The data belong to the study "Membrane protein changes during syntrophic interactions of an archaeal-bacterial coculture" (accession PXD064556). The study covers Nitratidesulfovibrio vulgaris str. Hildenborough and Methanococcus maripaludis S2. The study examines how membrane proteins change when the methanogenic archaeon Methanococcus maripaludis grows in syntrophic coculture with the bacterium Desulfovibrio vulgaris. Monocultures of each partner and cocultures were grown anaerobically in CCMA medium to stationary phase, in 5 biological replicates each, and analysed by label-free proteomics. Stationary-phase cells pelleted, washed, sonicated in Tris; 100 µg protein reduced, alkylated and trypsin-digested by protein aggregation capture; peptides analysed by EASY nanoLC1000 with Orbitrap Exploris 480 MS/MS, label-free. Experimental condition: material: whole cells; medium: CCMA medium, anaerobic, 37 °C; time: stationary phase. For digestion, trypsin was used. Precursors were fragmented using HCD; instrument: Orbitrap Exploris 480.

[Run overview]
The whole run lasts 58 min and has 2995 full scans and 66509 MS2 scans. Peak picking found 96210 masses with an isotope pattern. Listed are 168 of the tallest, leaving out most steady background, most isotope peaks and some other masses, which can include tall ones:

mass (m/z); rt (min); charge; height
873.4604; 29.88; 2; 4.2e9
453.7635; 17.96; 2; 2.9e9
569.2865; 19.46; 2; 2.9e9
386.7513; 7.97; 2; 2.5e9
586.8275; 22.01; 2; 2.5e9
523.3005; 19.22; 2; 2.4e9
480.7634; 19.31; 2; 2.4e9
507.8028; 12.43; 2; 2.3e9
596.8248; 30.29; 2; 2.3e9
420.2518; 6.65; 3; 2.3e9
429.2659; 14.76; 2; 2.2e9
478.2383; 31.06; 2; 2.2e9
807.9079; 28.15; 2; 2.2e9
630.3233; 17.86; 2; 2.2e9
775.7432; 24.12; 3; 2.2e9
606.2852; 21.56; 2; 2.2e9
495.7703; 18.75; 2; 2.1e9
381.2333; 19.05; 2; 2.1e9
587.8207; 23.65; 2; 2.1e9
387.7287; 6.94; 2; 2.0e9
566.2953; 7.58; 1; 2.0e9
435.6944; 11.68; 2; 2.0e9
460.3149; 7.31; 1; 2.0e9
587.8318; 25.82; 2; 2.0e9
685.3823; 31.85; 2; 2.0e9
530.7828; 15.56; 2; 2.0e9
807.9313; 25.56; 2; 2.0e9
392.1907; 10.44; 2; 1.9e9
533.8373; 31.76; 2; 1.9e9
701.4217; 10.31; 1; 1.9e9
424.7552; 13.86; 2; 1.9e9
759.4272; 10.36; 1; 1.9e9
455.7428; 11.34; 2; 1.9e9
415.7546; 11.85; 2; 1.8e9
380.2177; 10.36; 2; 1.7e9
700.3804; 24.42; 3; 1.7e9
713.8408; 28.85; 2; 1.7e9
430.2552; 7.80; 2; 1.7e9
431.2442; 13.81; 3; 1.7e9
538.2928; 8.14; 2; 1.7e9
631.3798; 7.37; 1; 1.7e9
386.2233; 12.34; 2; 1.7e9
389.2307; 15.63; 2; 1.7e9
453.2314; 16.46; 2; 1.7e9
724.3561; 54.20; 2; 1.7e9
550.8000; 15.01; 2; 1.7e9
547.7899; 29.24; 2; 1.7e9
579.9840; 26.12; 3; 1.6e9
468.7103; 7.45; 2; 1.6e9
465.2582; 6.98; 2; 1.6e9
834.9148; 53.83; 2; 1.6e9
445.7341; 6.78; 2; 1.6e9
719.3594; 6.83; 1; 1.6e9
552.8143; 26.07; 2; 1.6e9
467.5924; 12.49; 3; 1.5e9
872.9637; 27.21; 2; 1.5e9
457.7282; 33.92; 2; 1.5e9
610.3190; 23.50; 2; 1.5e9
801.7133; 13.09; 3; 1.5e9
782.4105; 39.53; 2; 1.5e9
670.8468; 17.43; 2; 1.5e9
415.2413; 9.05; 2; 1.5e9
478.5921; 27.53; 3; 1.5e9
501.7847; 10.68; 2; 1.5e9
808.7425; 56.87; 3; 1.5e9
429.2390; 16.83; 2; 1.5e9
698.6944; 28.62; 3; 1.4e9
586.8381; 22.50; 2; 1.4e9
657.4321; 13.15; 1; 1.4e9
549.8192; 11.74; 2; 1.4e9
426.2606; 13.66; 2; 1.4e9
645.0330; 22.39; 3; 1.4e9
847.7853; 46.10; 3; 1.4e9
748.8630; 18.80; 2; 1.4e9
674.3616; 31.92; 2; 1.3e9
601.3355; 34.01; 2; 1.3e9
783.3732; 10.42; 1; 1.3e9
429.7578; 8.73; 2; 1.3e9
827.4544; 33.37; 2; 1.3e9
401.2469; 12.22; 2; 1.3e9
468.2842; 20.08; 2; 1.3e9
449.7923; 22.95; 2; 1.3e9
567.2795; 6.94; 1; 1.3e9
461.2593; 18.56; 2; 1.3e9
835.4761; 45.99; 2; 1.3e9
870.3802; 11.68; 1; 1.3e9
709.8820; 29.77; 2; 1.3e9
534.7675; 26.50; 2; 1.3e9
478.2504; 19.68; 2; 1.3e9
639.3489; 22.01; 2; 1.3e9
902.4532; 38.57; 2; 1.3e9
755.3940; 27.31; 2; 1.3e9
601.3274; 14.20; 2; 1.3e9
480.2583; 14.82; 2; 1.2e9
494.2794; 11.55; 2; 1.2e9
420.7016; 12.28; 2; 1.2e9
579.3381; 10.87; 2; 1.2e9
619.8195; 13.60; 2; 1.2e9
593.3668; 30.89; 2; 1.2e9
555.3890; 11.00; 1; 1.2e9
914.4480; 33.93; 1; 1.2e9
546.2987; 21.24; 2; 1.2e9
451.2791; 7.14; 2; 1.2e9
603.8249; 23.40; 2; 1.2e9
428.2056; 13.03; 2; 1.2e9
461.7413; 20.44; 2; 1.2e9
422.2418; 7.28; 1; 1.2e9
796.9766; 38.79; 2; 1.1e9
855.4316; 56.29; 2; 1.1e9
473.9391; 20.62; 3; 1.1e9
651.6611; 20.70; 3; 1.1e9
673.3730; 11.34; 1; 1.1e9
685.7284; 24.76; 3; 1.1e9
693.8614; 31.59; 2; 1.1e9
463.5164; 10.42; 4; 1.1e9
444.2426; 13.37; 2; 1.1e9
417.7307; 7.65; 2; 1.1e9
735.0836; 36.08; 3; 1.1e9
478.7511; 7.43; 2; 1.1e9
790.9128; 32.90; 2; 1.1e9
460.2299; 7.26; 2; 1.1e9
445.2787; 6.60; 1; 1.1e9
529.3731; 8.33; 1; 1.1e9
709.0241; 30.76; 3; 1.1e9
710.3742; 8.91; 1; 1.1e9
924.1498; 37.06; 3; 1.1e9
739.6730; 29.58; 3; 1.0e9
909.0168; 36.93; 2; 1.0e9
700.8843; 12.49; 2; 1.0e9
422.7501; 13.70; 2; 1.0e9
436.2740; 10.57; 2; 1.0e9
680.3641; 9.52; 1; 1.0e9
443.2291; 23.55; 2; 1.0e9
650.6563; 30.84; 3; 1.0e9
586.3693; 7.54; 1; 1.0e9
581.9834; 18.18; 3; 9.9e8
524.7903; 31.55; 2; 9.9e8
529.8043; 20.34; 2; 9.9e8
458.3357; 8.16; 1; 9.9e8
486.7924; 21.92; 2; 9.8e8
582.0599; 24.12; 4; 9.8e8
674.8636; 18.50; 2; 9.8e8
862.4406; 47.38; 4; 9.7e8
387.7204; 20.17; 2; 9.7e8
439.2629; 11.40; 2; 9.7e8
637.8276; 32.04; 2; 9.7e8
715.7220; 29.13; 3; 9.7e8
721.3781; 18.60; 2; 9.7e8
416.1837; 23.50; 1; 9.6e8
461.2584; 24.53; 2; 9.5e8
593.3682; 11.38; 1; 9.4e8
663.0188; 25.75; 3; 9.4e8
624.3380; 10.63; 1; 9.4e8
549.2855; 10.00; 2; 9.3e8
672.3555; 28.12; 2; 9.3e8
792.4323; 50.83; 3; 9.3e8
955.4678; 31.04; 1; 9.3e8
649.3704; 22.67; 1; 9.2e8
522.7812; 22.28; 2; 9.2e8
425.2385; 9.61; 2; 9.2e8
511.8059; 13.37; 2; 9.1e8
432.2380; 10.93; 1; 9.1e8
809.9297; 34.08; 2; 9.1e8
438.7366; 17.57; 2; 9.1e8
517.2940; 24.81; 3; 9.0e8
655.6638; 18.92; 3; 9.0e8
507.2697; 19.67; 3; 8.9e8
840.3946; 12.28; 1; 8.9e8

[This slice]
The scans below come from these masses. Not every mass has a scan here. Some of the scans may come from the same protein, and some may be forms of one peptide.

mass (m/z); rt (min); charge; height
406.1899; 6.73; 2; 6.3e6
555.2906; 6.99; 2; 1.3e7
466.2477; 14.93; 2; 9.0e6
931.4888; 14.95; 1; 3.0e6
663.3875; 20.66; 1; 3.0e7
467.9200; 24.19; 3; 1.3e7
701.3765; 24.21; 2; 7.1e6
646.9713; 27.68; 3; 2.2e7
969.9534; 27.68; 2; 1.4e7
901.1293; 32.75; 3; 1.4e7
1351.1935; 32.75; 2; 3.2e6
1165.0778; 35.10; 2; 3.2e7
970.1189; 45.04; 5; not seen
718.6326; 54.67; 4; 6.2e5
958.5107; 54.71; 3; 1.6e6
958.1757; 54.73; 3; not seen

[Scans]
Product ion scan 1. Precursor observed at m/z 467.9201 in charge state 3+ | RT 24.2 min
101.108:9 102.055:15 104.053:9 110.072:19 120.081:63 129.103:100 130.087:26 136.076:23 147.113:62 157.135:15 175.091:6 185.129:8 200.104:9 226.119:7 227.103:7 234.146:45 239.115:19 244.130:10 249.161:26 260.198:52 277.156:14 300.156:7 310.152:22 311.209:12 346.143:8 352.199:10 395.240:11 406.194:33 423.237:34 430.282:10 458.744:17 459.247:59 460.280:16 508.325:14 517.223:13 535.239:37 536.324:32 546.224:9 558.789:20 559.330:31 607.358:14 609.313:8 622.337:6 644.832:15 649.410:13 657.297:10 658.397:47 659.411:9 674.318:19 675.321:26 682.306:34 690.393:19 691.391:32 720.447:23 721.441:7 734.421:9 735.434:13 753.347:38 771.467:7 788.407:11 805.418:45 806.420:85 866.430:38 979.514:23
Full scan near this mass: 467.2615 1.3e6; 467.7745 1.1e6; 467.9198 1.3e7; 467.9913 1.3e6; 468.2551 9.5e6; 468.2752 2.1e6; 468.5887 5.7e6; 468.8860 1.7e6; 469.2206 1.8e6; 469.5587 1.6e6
Proposed sequence: LATHILAFEGDSK, 0.99
Peak annotations:
- 101.108: imm(K)
- 102.055: imm(E)
- 110.072: imm(H)
- 120.081: imm(F)
- 129.103: y1-H2O
- 130.087: y1-NH3
- 147.113: y1
- 157.135: a2
- 175.091: y3^2
- 185.129: b2
- 234.146: y2
- 239.115: internal TH
- 310.152: internal ATH
- 352.199: internal THI
- 395.240: a4
- 406.194: y4
- 423.237: b4
- 508.325: a5
- 517.223: y5-H2O
- 535.239: y5
- 536.324: b5
- 558.789: y10^2
- 609.313: y11^2
- 644.832: y12^2
- 649.410: b6
- 682.306: y6
- 720.447: b7
- 753.347: y7
- 866.430: y8
- 979.514: y9

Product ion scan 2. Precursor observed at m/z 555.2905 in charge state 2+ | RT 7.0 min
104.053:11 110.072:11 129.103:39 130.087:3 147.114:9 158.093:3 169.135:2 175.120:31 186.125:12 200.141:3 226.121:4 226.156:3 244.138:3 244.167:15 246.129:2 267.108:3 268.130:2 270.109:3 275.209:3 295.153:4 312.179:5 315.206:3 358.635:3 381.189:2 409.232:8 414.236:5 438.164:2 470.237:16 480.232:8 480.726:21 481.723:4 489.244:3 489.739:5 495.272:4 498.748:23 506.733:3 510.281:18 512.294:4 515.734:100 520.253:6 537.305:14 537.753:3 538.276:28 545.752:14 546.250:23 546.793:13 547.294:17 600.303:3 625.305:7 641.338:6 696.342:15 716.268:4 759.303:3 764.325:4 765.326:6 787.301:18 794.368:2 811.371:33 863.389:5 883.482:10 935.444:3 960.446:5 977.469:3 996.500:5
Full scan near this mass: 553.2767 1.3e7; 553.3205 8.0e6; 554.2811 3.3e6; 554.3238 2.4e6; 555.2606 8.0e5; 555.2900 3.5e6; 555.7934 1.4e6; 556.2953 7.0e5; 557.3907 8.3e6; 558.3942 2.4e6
Proposed sequence: LGKDADTPHR, 0.99
Peak annotations:
- 110.072: imm(H)
- 158.093: y1-NH3
- 175.120: y1
- 295.153: y2-NH3
- 312.179: y2
- 409.232: y3
- 414.236: b4
- 470.237: y8^2
- 489.739: y9-H2O^2
- 498.748: y9^2
- 510.281: y4
- 600.303: b6
- 625.305: y5
- 696.342: y6
- 811.371: y7

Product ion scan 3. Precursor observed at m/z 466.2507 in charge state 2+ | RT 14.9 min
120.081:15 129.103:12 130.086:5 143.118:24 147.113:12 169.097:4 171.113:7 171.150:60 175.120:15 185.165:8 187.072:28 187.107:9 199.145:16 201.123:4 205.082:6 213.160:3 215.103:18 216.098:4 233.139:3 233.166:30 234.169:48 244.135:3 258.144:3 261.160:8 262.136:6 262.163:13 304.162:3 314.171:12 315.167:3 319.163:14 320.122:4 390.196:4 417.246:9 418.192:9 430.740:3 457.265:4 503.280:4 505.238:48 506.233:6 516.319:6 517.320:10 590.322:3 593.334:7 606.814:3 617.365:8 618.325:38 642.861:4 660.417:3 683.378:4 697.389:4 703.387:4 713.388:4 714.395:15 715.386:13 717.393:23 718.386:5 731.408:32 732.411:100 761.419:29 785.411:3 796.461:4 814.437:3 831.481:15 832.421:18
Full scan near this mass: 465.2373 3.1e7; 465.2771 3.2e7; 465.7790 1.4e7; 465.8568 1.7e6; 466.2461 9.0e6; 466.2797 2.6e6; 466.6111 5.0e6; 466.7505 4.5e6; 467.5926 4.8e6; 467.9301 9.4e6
Proposed sequence: VDVLSGGER, 0.99
Peak annotations:
- 175.120: y1
- 187.107: a2
- 215.103: b2
- 258.144: internal LSG
- 304.162: y2
- 314.171: b3
- 315.167: internal LSGG
- 505.238: y5
- 618.325: y6
- 717.393: y7
- 832.421: y8
Likely also present: VVNTVLER, 2+, precursor 465.28. Ions: b2 199.145, y3 417.246, y4 516.319, y5 617.365, y6 731.408

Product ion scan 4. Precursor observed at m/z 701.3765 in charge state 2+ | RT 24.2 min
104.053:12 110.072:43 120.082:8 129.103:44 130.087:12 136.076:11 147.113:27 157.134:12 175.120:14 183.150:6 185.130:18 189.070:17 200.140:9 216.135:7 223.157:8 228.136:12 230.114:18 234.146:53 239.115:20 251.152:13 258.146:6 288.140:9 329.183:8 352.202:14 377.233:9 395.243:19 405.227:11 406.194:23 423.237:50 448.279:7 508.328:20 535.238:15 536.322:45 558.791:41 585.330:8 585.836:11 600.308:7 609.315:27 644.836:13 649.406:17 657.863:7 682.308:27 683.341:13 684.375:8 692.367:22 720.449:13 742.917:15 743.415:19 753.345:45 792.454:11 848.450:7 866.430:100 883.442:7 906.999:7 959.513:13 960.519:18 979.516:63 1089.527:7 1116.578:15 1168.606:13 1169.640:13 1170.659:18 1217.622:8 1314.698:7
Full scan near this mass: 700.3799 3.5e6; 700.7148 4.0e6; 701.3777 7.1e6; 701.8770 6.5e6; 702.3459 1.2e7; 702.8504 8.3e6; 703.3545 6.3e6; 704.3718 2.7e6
The same neutral mass as scan 1, in a different charge state and at about the same time. Recurring here: that scan's y5, y6, y7, y8, y9, y10^2, y11^2 and y12^2.
Proposed sequence: LATHILAFEGDSK, 0.99
Peak annotations:
- 110.072: imm(H)
- 120.082: imm(F)
- 129.103: y1-H2O
- 130.087: y1-NH3
- 147.113: y1
- 157.134: a2
- 185.130: b2
- 216.135: y2-H2O
- 223.157: internal HI-CO
- 234.146: y2
- 239.115: internal TH
- 251.152: internal HI
- 352.202: internal THI
- 395.243: a4
- 405.227: b4-H2O
- 406.194: y4
- 423.237: b4
- 508.328: a5
- 535.238: y5
- 536.322: b5
- 558.791: y10^2
- 600.308: y11-H2O^2
- 609.315: y11^2
- 644.836: y12^2
- 649.406: b6
- 682.308: y6
- 692.367: parent-H2O^2
- 720.449: b7
- 753.345: y7
- 866.430: y8
- 979.516: y9
- 1116.578: y10
- 1168.606: b11
- 1217.622: y11

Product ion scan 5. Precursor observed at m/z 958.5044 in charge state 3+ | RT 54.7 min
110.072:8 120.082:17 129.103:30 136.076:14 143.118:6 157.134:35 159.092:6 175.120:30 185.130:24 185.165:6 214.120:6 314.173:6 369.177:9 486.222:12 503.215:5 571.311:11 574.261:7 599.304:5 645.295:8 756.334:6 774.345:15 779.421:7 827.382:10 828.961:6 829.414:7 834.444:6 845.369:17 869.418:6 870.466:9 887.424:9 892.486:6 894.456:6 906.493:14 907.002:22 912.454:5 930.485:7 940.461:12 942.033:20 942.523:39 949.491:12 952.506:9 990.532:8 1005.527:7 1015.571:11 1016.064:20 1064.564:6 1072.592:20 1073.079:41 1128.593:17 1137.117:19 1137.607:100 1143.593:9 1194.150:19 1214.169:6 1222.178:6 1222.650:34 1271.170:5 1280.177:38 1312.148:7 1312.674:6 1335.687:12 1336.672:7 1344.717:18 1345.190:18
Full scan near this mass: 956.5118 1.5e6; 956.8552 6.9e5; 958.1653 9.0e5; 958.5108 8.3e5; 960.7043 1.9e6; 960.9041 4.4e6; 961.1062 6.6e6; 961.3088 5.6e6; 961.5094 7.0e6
Proposed sequence: ALEDGIEN[+0.9840]FAGVVLVISHDRWFLDR with an M+1 precursor, 0.90
Peak annotations:
- 110.072: imm(H)
- 120.082: imm(F)
- 157.134: a2
- 159.092: imm(W)
- 175.120: y1
- 185.130: b2
- 314.173: b3
- 486.222: b5
- 571.311: a6
- 599.304: b6
- 892.486: y6
- 906.493: y15^2
- 907.002: y15^2 isotope
- 942.033: y16^2
- 952.506: parent-NH3^3
- 1015.571: y17^2
- 1016.064: y17^2 isotope
- 1064.564: y18-NH3^2
- 1073.079: y18^2
- 1128.593: y19-H2O^2
- 1137.607: y19^2
- 1194.150: y20^2
- 1222.650: y21^2
- 1271.170: y22-H2O^2
- 1280.177: y22^2
- 1335.687: y23-H2O^2
- 1344.717: y10

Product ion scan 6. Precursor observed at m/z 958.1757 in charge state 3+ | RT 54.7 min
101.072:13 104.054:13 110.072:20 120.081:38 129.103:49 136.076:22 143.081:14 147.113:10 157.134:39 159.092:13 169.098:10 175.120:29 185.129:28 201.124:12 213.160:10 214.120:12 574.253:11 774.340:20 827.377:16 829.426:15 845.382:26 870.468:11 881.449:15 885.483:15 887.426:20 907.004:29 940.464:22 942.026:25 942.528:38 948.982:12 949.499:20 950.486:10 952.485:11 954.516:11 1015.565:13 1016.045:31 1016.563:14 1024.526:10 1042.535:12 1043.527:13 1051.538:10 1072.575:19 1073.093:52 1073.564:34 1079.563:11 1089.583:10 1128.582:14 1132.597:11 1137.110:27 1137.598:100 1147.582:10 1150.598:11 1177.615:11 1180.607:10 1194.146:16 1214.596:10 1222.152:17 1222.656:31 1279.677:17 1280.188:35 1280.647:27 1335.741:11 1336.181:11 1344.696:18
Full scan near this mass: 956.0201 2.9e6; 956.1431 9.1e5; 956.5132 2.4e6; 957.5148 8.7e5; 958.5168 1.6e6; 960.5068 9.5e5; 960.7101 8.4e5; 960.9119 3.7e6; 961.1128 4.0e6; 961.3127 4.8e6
Proposed sequence: ALEDGIENFAGVVLVISHDRWFLDR with an M+1 precursor, 0.85; or none of these, 0.15
Peak annotations:
- 110.072: imm(H)
- 120.081: imm(F)
- 157.134: a2
- 159.092: imm(W)
- 175.120: y1
- 185.129: b2
- 942.026: y16^2
- 942.528: y16^2 isotope
- 1015.565: y17^2
- 1072.575: y18^2
- 1128.582: y19-NH3^2
- 1137.110: y19^2
- 1214.596: y9-NH3
- 1222.152: y21^2
- 1222.656: y21^2 isotope
- 1279.677: y22^2
- 1280.188: y22^2 isotope
- 1344.696: y10

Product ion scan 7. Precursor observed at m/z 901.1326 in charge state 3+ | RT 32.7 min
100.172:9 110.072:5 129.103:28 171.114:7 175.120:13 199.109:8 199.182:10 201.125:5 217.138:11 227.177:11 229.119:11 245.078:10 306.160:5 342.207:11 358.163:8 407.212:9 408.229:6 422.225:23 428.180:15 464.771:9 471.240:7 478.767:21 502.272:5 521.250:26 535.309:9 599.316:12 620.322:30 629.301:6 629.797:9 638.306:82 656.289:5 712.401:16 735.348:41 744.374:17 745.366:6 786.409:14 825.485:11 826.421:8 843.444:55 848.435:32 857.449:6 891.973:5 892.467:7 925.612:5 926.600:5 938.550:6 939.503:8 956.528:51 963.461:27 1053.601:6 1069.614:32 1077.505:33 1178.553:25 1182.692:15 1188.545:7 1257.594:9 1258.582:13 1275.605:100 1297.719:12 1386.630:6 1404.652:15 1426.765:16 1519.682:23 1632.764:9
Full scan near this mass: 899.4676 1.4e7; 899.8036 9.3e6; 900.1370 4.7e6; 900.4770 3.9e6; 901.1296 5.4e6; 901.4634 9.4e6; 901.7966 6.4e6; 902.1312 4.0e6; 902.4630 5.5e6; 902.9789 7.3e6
Proposed sequence: MLKEGANVILLDEPTNDLDVNTMR, 0.99
Peak annotations:
- 171.114: internal PT-CO
- 175.120: y1
- 199.109: internal PT
- 199.182: internal IL-CO
- 201.125: internal LD-CO
- 217.138: a2
- 227.177: internal IL
- 229.119: internal LD
- 245.078: internal DE
- 306.160: y2
- 358.163: internal LDE
- 407.212: y3
- 422.225: b8^2
- 428.180: internal PTND
- 478.767: b9^2
- 502.272: b4
- 521.250: y4
- 535.309: b10^2
- 620.322: y5
- 629.301: y11-H2O^2
- 629.797: y11-NH3^2
- 638.306: y11^2
- 656.289: internal PTNDLD
- 735.348: y6
- 744.374: b7
- 826.421: b8-NH3
- 843.444: b8
- 848.435: y7
- 857.449: y23^3
- 939.503: b9-NH3
- 956.528: b9
- 963.461: y8
- 1069.614: b10
- 1077.505: y9
- 1178.553: y10
- 1182.692: b11
- 1257.594: y11-H2O
- 1258.582: y11-NH3
- 1275.605: y11
- 1297.719: b12
- 1386.630: y12-H2O
- 1404.652: y12
- 1426.765: b13
- 1519.682: y13
- 1632.764: y14

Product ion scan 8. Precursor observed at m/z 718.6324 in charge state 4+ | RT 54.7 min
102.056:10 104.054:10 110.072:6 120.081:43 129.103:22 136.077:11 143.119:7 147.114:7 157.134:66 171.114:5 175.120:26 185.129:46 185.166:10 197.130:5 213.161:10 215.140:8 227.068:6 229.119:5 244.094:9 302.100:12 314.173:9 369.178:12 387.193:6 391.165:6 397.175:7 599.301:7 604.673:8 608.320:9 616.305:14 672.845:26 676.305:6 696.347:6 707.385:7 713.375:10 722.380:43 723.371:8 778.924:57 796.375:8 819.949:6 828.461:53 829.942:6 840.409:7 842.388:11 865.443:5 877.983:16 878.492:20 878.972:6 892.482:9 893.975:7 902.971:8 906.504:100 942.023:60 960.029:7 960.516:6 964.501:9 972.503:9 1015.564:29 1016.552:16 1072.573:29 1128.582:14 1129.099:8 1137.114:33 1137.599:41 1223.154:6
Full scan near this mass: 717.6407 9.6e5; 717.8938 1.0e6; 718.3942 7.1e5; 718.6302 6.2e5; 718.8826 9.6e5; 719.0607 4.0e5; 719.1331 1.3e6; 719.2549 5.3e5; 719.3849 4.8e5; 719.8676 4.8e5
Proposed sequence: ALEDGIENFAGVVLVISHDRWFLDR, 0.99
Peak annotations:
- 102.056: imm(E)
- 110.072: imm(H)
- 120.081: imm(F)
- 143.119: internal GI-CO
- 157.134: a2
- 171.114: internal GI
- 175.120: y1
- 185.129: b2
- 185.166: internal VL-CO
- 213.161: internal VL
- 229.119: internal LD
- 244.094: internal EN
- 302.100: internal EDG
- 314.173: b3
- 391.165: internal ENF
- 599.301: b6
- 604.673: y15^3
- 616.305: y9^2
- 672.845: y10^2
- 713.375: y11-H2O^2
- 722.380: y11^2
- 778.924: y12^2
- 819.949: y13-NH3^2
- 828.461: y13^2
- 842.388: b8
- 877.983: y14^2
- 878.492: y14^2 isotope
- 892.482: y6
- 906.504: y15^2
- 942.023: y16^2
- 1015.564: y17^2
- 1072.573: y18^2
- 1128.582: y19-NH3^2
- 1137.114: y19^2

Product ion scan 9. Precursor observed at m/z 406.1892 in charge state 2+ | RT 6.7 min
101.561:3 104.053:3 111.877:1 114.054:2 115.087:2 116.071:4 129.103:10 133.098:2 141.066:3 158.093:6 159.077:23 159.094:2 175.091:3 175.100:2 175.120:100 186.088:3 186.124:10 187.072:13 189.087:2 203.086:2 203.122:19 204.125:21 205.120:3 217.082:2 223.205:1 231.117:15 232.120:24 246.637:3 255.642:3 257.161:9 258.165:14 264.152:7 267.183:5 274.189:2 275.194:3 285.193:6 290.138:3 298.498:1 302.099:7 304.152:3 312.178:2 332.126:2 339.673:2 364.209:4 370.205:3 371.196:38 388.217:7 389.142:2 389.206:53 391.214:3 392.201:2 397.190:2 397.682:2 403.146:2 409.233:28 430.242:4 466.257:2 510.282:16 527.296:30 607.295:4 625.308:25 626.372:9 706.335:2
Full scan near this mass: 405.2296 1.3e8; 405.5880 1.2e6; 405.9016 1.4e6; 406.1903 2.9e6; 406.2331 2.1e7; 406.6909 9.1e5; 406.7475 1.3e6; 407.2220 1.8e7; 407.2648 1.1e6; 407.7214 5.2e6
Against scan 2, the neutral mass is about 298.20 Da lighter. Recurring here: that scan's y1, y2, y3, y4 and y5. Shifted by that mass: scan 2's b6 to 302.099 (b3 here).
Proposed sequence: DADTPHR, 0.99
Peak annotations:
- 158.093: y1-NH3
- 159.077: a2
- 175.120: y1
- 187.072: b2
- 189.087: internal DT-CO
- 217.082: internal DT
- 246.637: y4-H2O^2
- 255.642: y4^2
- 302.099: b3
- 304.152: y5-H2O^2
- 312.178: y2
- 339.673: y6-H2O^2
- 403.146: b4
- 409.233: y3
- 510.282: y4
- 607.295: y5-H2O
- 625.308: y5

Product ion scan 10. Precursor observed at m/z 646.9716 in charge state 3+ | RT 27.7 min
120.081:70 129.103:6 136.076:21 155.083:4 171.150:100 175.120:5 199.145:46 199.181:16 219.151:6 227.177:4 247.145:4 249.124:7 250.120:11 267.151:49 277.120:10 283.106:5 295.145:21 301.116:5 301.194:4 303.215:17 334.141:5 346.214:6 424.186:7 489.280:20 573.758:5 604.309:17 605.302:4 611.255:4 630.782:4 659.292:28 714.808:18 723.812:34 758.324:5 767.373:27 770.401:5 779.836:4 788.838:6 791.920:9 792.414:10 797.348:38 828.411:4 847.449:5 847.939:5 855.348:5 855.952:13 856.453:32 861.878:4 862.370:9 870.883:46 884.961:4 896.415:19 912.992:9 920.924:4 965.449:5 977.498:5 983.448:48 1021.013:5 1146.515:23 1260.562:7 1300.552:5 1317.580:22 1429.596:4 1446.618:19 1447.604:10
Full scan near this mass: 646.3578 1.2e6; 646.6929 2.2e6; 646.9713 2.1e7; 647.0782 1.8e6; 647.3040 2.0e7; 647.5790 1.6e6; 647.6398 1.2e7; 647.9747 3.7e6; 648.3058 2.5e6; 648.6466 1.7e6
Proposed sequence: VVFFEGNYSEYDADRK, 0.99
Peak annotations:
- 120.081: imm(F)
- 129.103: y1-H2O
- 136.076: imm(Y)
- 171.150: a2
- 199.145: b2
- 219.151: internal VF-CO
- 247.145: internal VF
- 249.124: internal FE-CO
- 267.151: internal FF-CO
- 277.120: internal FE
- 283.106: internal EGN-H2O
- 295.145: internal FF
- 301.116: internal EGN
- 303.215: y2
- 334.141: internal FEG
- 346.214: b3
- 424.186: internal FFE
- 489.280: y4
- 573.758: y9^2
- 604.309: y5
- 630.782: y10^2
- 659.292: y11^2
- 714.808: y12-H2O^2
- 723.812: y12^2
- 767.373: y6
- 788.838: y13-NH3^2
- 797.348: y13^2
- 861.878: y14-H2O^2
- 862.370: y14-NH3^2
- 870.883: y14^2
- 896.415: y7
- 983.448: y8
- 1146.515: y9
- 1260.562: y10
- 1300.552: y11-NH3
- 1317.580: y11
- 1429.596: y12-NH3
- 1446.618: y12

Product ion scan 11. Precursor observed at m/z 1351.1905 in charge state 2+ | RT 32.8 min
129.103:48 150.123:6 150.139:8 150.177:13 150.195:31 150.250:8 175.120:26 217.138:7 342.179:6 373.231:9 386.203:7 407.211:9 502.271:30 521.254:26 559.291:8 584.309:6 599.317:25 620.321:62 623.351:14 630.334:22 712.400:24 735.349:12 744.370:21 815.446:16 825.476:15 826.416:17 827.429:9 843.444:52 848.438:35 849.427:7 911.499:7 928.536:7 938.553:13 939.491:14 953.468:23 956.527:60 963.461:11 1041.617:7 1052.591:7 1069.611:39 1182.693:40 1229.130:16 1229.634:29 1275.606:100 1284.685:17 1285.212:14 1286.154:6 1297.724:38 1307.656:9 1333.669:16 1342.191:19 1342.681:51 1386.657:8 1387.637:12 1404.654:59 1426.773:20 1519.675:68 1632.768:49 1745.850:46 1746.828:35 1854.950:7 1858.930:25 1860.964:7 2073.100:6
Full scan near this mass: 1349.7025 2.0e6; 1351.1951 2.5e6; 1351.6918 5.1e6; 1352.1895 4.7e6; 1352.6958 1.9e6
Same neutral mass as scan 7, in a different charge state and at about the same time. Shared peaks include scan 7's y5, y6, y7, y8, y11, y12, y13 and y14.
Proposed sequence: MLKEGANVILLDEPTNDLDVNTMR, 0.99
Peak annotations:
- 175.120: y1
- 217.138: a2
- 342.179: internal GANV
- 373.231: b3
- 386.203: internal KEGA
- 407.211: y3
- 502.271: b4
- 521.254: y4
- 559.291: b5
- 620.321: y5
- 630.334: b6
- 735.349: y6
- 744.370: b7
- 815.446: a8
- 826.416: b8-NH3
- 843.444: b8
- 848.438: y7
- 928.536: a9
- 939.491: b9-NH3
- 956.527: b9
- 963.461: y8
- 1041.617: a10
- 1052.591: b10-NH3
- 1069.611: b10
- 1182.693: b11
- 1229.130: y22^2
- 1229.634: y22^2 isotope
- 1275.606: y11
- 1297.724: b12
- 1342.191: parent-H2O^2
- 1342.681: parent-NH3^2
- 1386.657: y12-H2O
- 1387.637: y12-NH3
- 1404.654: y12
- 1426.773: b13
- 1519.675: y13
- 1632.768: y14
- 1745.850: y15
- 1858.930: y16

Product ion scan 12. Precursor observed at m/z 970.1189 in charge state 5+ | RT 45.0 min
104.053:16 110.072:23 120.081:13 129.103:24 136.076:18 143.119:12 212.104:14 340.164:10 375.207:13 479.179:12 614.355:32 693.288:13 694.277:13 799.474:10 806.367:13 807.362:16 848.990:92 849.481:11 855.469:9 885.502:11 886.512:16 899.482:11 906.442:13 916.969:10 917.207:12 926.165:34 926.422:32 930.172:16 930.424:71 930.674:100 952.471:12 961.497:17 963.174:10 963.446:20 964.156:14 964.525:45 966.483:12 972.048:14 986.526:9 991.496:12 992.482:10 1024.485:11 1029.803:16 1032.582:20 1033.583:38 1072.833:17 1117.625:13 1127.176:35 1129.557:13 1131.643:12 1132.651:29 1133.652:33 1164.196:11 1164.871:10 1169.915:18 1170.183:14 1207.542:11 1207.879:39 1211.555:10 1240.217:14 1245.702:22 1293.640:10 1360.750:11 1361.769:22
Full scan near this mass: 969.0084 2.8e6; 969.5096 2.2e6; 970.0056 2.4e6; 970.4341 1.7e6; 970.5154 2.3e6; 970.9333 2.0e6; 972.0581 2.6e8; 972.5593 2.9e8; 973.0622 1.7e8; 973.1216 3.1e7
Proposed sequence: no peptide assigned

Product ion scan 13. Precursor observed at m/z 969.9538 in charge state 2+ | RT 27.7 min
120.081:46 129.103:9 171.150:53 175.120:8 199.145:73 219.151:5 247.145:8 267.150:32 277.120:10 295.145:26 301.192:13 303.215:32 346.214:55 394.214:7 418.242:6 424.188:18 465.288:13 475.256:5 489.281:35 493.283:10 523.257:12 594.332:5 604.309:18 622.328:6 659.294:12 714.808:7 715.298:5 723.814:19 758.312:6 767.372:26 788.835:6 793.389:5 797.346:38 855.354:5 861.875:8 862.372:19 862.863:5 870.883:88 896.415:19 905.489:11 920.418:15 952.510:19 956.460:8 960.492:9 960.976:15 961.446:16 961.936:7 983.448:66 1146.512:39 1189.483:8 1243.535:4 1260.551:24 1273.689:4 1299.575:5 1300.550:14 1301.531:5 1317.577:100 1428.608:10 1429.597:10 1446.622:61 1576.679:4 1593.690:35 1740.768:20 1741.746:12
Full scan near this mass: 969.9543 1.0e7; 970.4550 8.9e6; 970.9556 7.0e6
The same neutral mass as scan 10, at another charge and at about the same time. Recurring here: scan 10's y9, y10, y11, y11^2, y12, y12^2, y13^2 and y14^2.
Proposed sequence: VVFFEGNYSEYDADRK, 0.99
Peak annotations:
- 120.081: imm(F)
- 129.103: y1-H2O
- 171.150: a2
- 199.145: b2
- 219.151: internal VF-CO
- 247.145: internal VF
- 267.150: internal FF-CO
- 277.120: internal FE
- 295.145: internal FF
- 303.215: y2
- 346.214: b3
- 394.214: internal VFF
- 418.242: y3
- 424.188: internal FFE
- 465.288: a4
- 489.281: y4
- 493.283: b4
- 523.257: internal VFFE
- 594.332: a5
- 604.309: y5
- 622.328: b5
- 659.294: y11^2
- 714.808: y12-H2O^2
- 715.298: y12-NH3^2
- 723.814: y12^2
- 767.372: y6
- 788.835: y13-NH3^2
- 793.389: b7
- 797.346: y13^2
- 861.875: y14-H2O^2
- 862.372: y14-NH3^2
- 870.883: y14^2
- 896.415: y7
- 920.418: y15^2
- 956.460: b8
- 961.446: parent-NH3^2
- 983.448: y8
- 1146.512: y9
- 1243.535: y10-NH3
- 1260.551: y10
- 1299.575: y11-H2O
- 1300.550: y11-NH3
- 1317.577: y11
- 1428.608: y12-H2O
- 1429.597: y12-NH3
- 1446.622: y12
- 1593.690: y13
- 1740.768: y14

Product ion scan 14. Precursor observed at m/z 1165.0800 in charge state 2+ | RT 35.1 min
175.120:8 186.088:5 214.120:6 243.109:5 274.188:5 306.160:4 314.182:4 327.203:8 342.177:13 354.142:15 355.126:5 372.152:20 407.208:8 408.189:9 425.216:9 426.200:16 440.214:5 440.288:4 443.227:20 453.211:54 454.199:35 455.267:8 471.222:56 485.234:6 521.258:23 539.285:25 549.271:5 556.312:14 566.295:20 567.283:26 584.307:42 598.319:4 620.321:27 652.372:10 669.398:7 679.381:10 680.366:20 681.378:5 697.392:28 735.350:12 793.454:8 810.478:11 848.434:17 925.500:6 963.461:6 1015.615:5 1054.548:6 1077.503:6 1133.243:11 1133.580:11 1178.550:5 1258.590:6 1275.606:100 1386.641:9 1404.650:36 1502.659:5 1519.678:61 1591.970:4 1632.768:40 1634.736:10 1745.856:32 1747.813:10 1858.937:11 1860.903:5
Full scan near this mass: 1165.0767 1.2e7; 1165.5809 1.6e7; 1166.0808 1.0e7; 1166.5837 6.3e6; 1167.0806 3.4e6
Compared with scan 11, this peptide measures about 372.22 Da lighter. Shared peaks include that scan's y7, y8, y11, y12, y13, y14, y15 and y16. Moved by the same mass: that scan's b7 to 372.152 (b4 here), b8 to 471.222 (b5 here), b9 to 584.307 (b6 here), b10 to 697.392 (b7 here), b11 to 810.478 (b8 here).
Proposed sequence: EGANVILLDEPTNDLDVNTMR, 0.99
Peak annotations:
- 175.120: y1
- 186.088: internal AN
- 214.120: internal NV
- 243.109: internal GAN
- 306.160: y2
- 327.203: internal NVI
- 342.177: internal GANV
- 354.142: b4-H2O
- 355.126: b4-NH3
- 372.152: b4
- 407.208: y3
- 440.288: internal NVIL
- 443.227: a5
- 453.211: b5-H2O
- 454.199: b5-NH3
- 471.222: b5
- 521.258: y4
- 556.312: a6
- 566.295: b6-H2O
- 567.283: b6-NH3
- 584.307: b6
- 620.321: y5
- 669.398: a7
- 679.381: b7-H2O
- 680.366: b7-NH3
- 697.392: b7
- 735.350: y6
- 793.454: b8-NH3
- 810.478: b8
- 848.434: y7
- 925.500: b9
- 963.461: y8
- 1054.548: b10
- 1077.503: y9
- 1133.580: b11-H2O
- 1178.550: y10
- 1258.590: y11-NH3
- 1275.606: y11
- 1386.641: y12-H2O
- 1404.650: y12
- 1502.659: y13-NH3
- 1519.678: y13
- 1632.768: y14
- 1745.856: y15
- 1858.937: y16

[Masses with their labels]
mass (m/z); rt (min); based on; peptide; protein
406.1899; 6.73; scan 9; DADTPHR; ettA
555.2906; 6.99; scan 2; LGKDADTPHR; ettA
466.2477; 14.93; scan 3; VDVLSGGER; ettA
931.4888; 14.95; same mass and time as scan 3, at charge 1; VDVLSGGER; ettA
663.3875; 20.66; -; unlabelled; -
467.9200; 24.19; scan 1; LATHILAFEGDSK; ettA
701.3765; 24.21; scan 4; LATHILAFEGDSK; ettA
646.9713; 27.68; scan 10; VVFFEGNYSEYDADRK; ettA
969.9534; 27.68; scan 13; VVFFEGNYSEYDADRK; ettA
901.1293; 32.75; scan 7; MLKEGANVILLDEPTNDLDVNTMR; ettA
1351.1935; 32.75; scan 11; MLKEGANVILLDEPTNDLDVNTMR; ettA
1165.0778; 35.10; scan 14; EGANVILLDEPTNDLDVNTMR; ettA
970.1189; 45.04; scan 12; unlabelled; -
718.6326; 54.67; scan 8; ALEDGIENFAGVVLVISHDRWFLDR; ettA
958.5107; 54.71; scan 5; ALEDGIEN[+0.9840]FAGVVLVISHDRWFLDR with an M+1 precursor; ettA
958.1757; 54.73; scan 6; ALEDGIENFAGVVLVISHDRWFLDR with an M+1 precursor; ettA

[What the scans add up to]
- Scans 1, 2, 3, 4, 5, 6, 7, 8, 9, 10, 11, 13 and 14: 8 peptides of Energy-dependent translational throttle protein EttA (ettA, Q728L7, Nitratidesulfovibrio vulgaris). These scans cover residues 447-455, 463-540 and 543-552 of its 560 residues.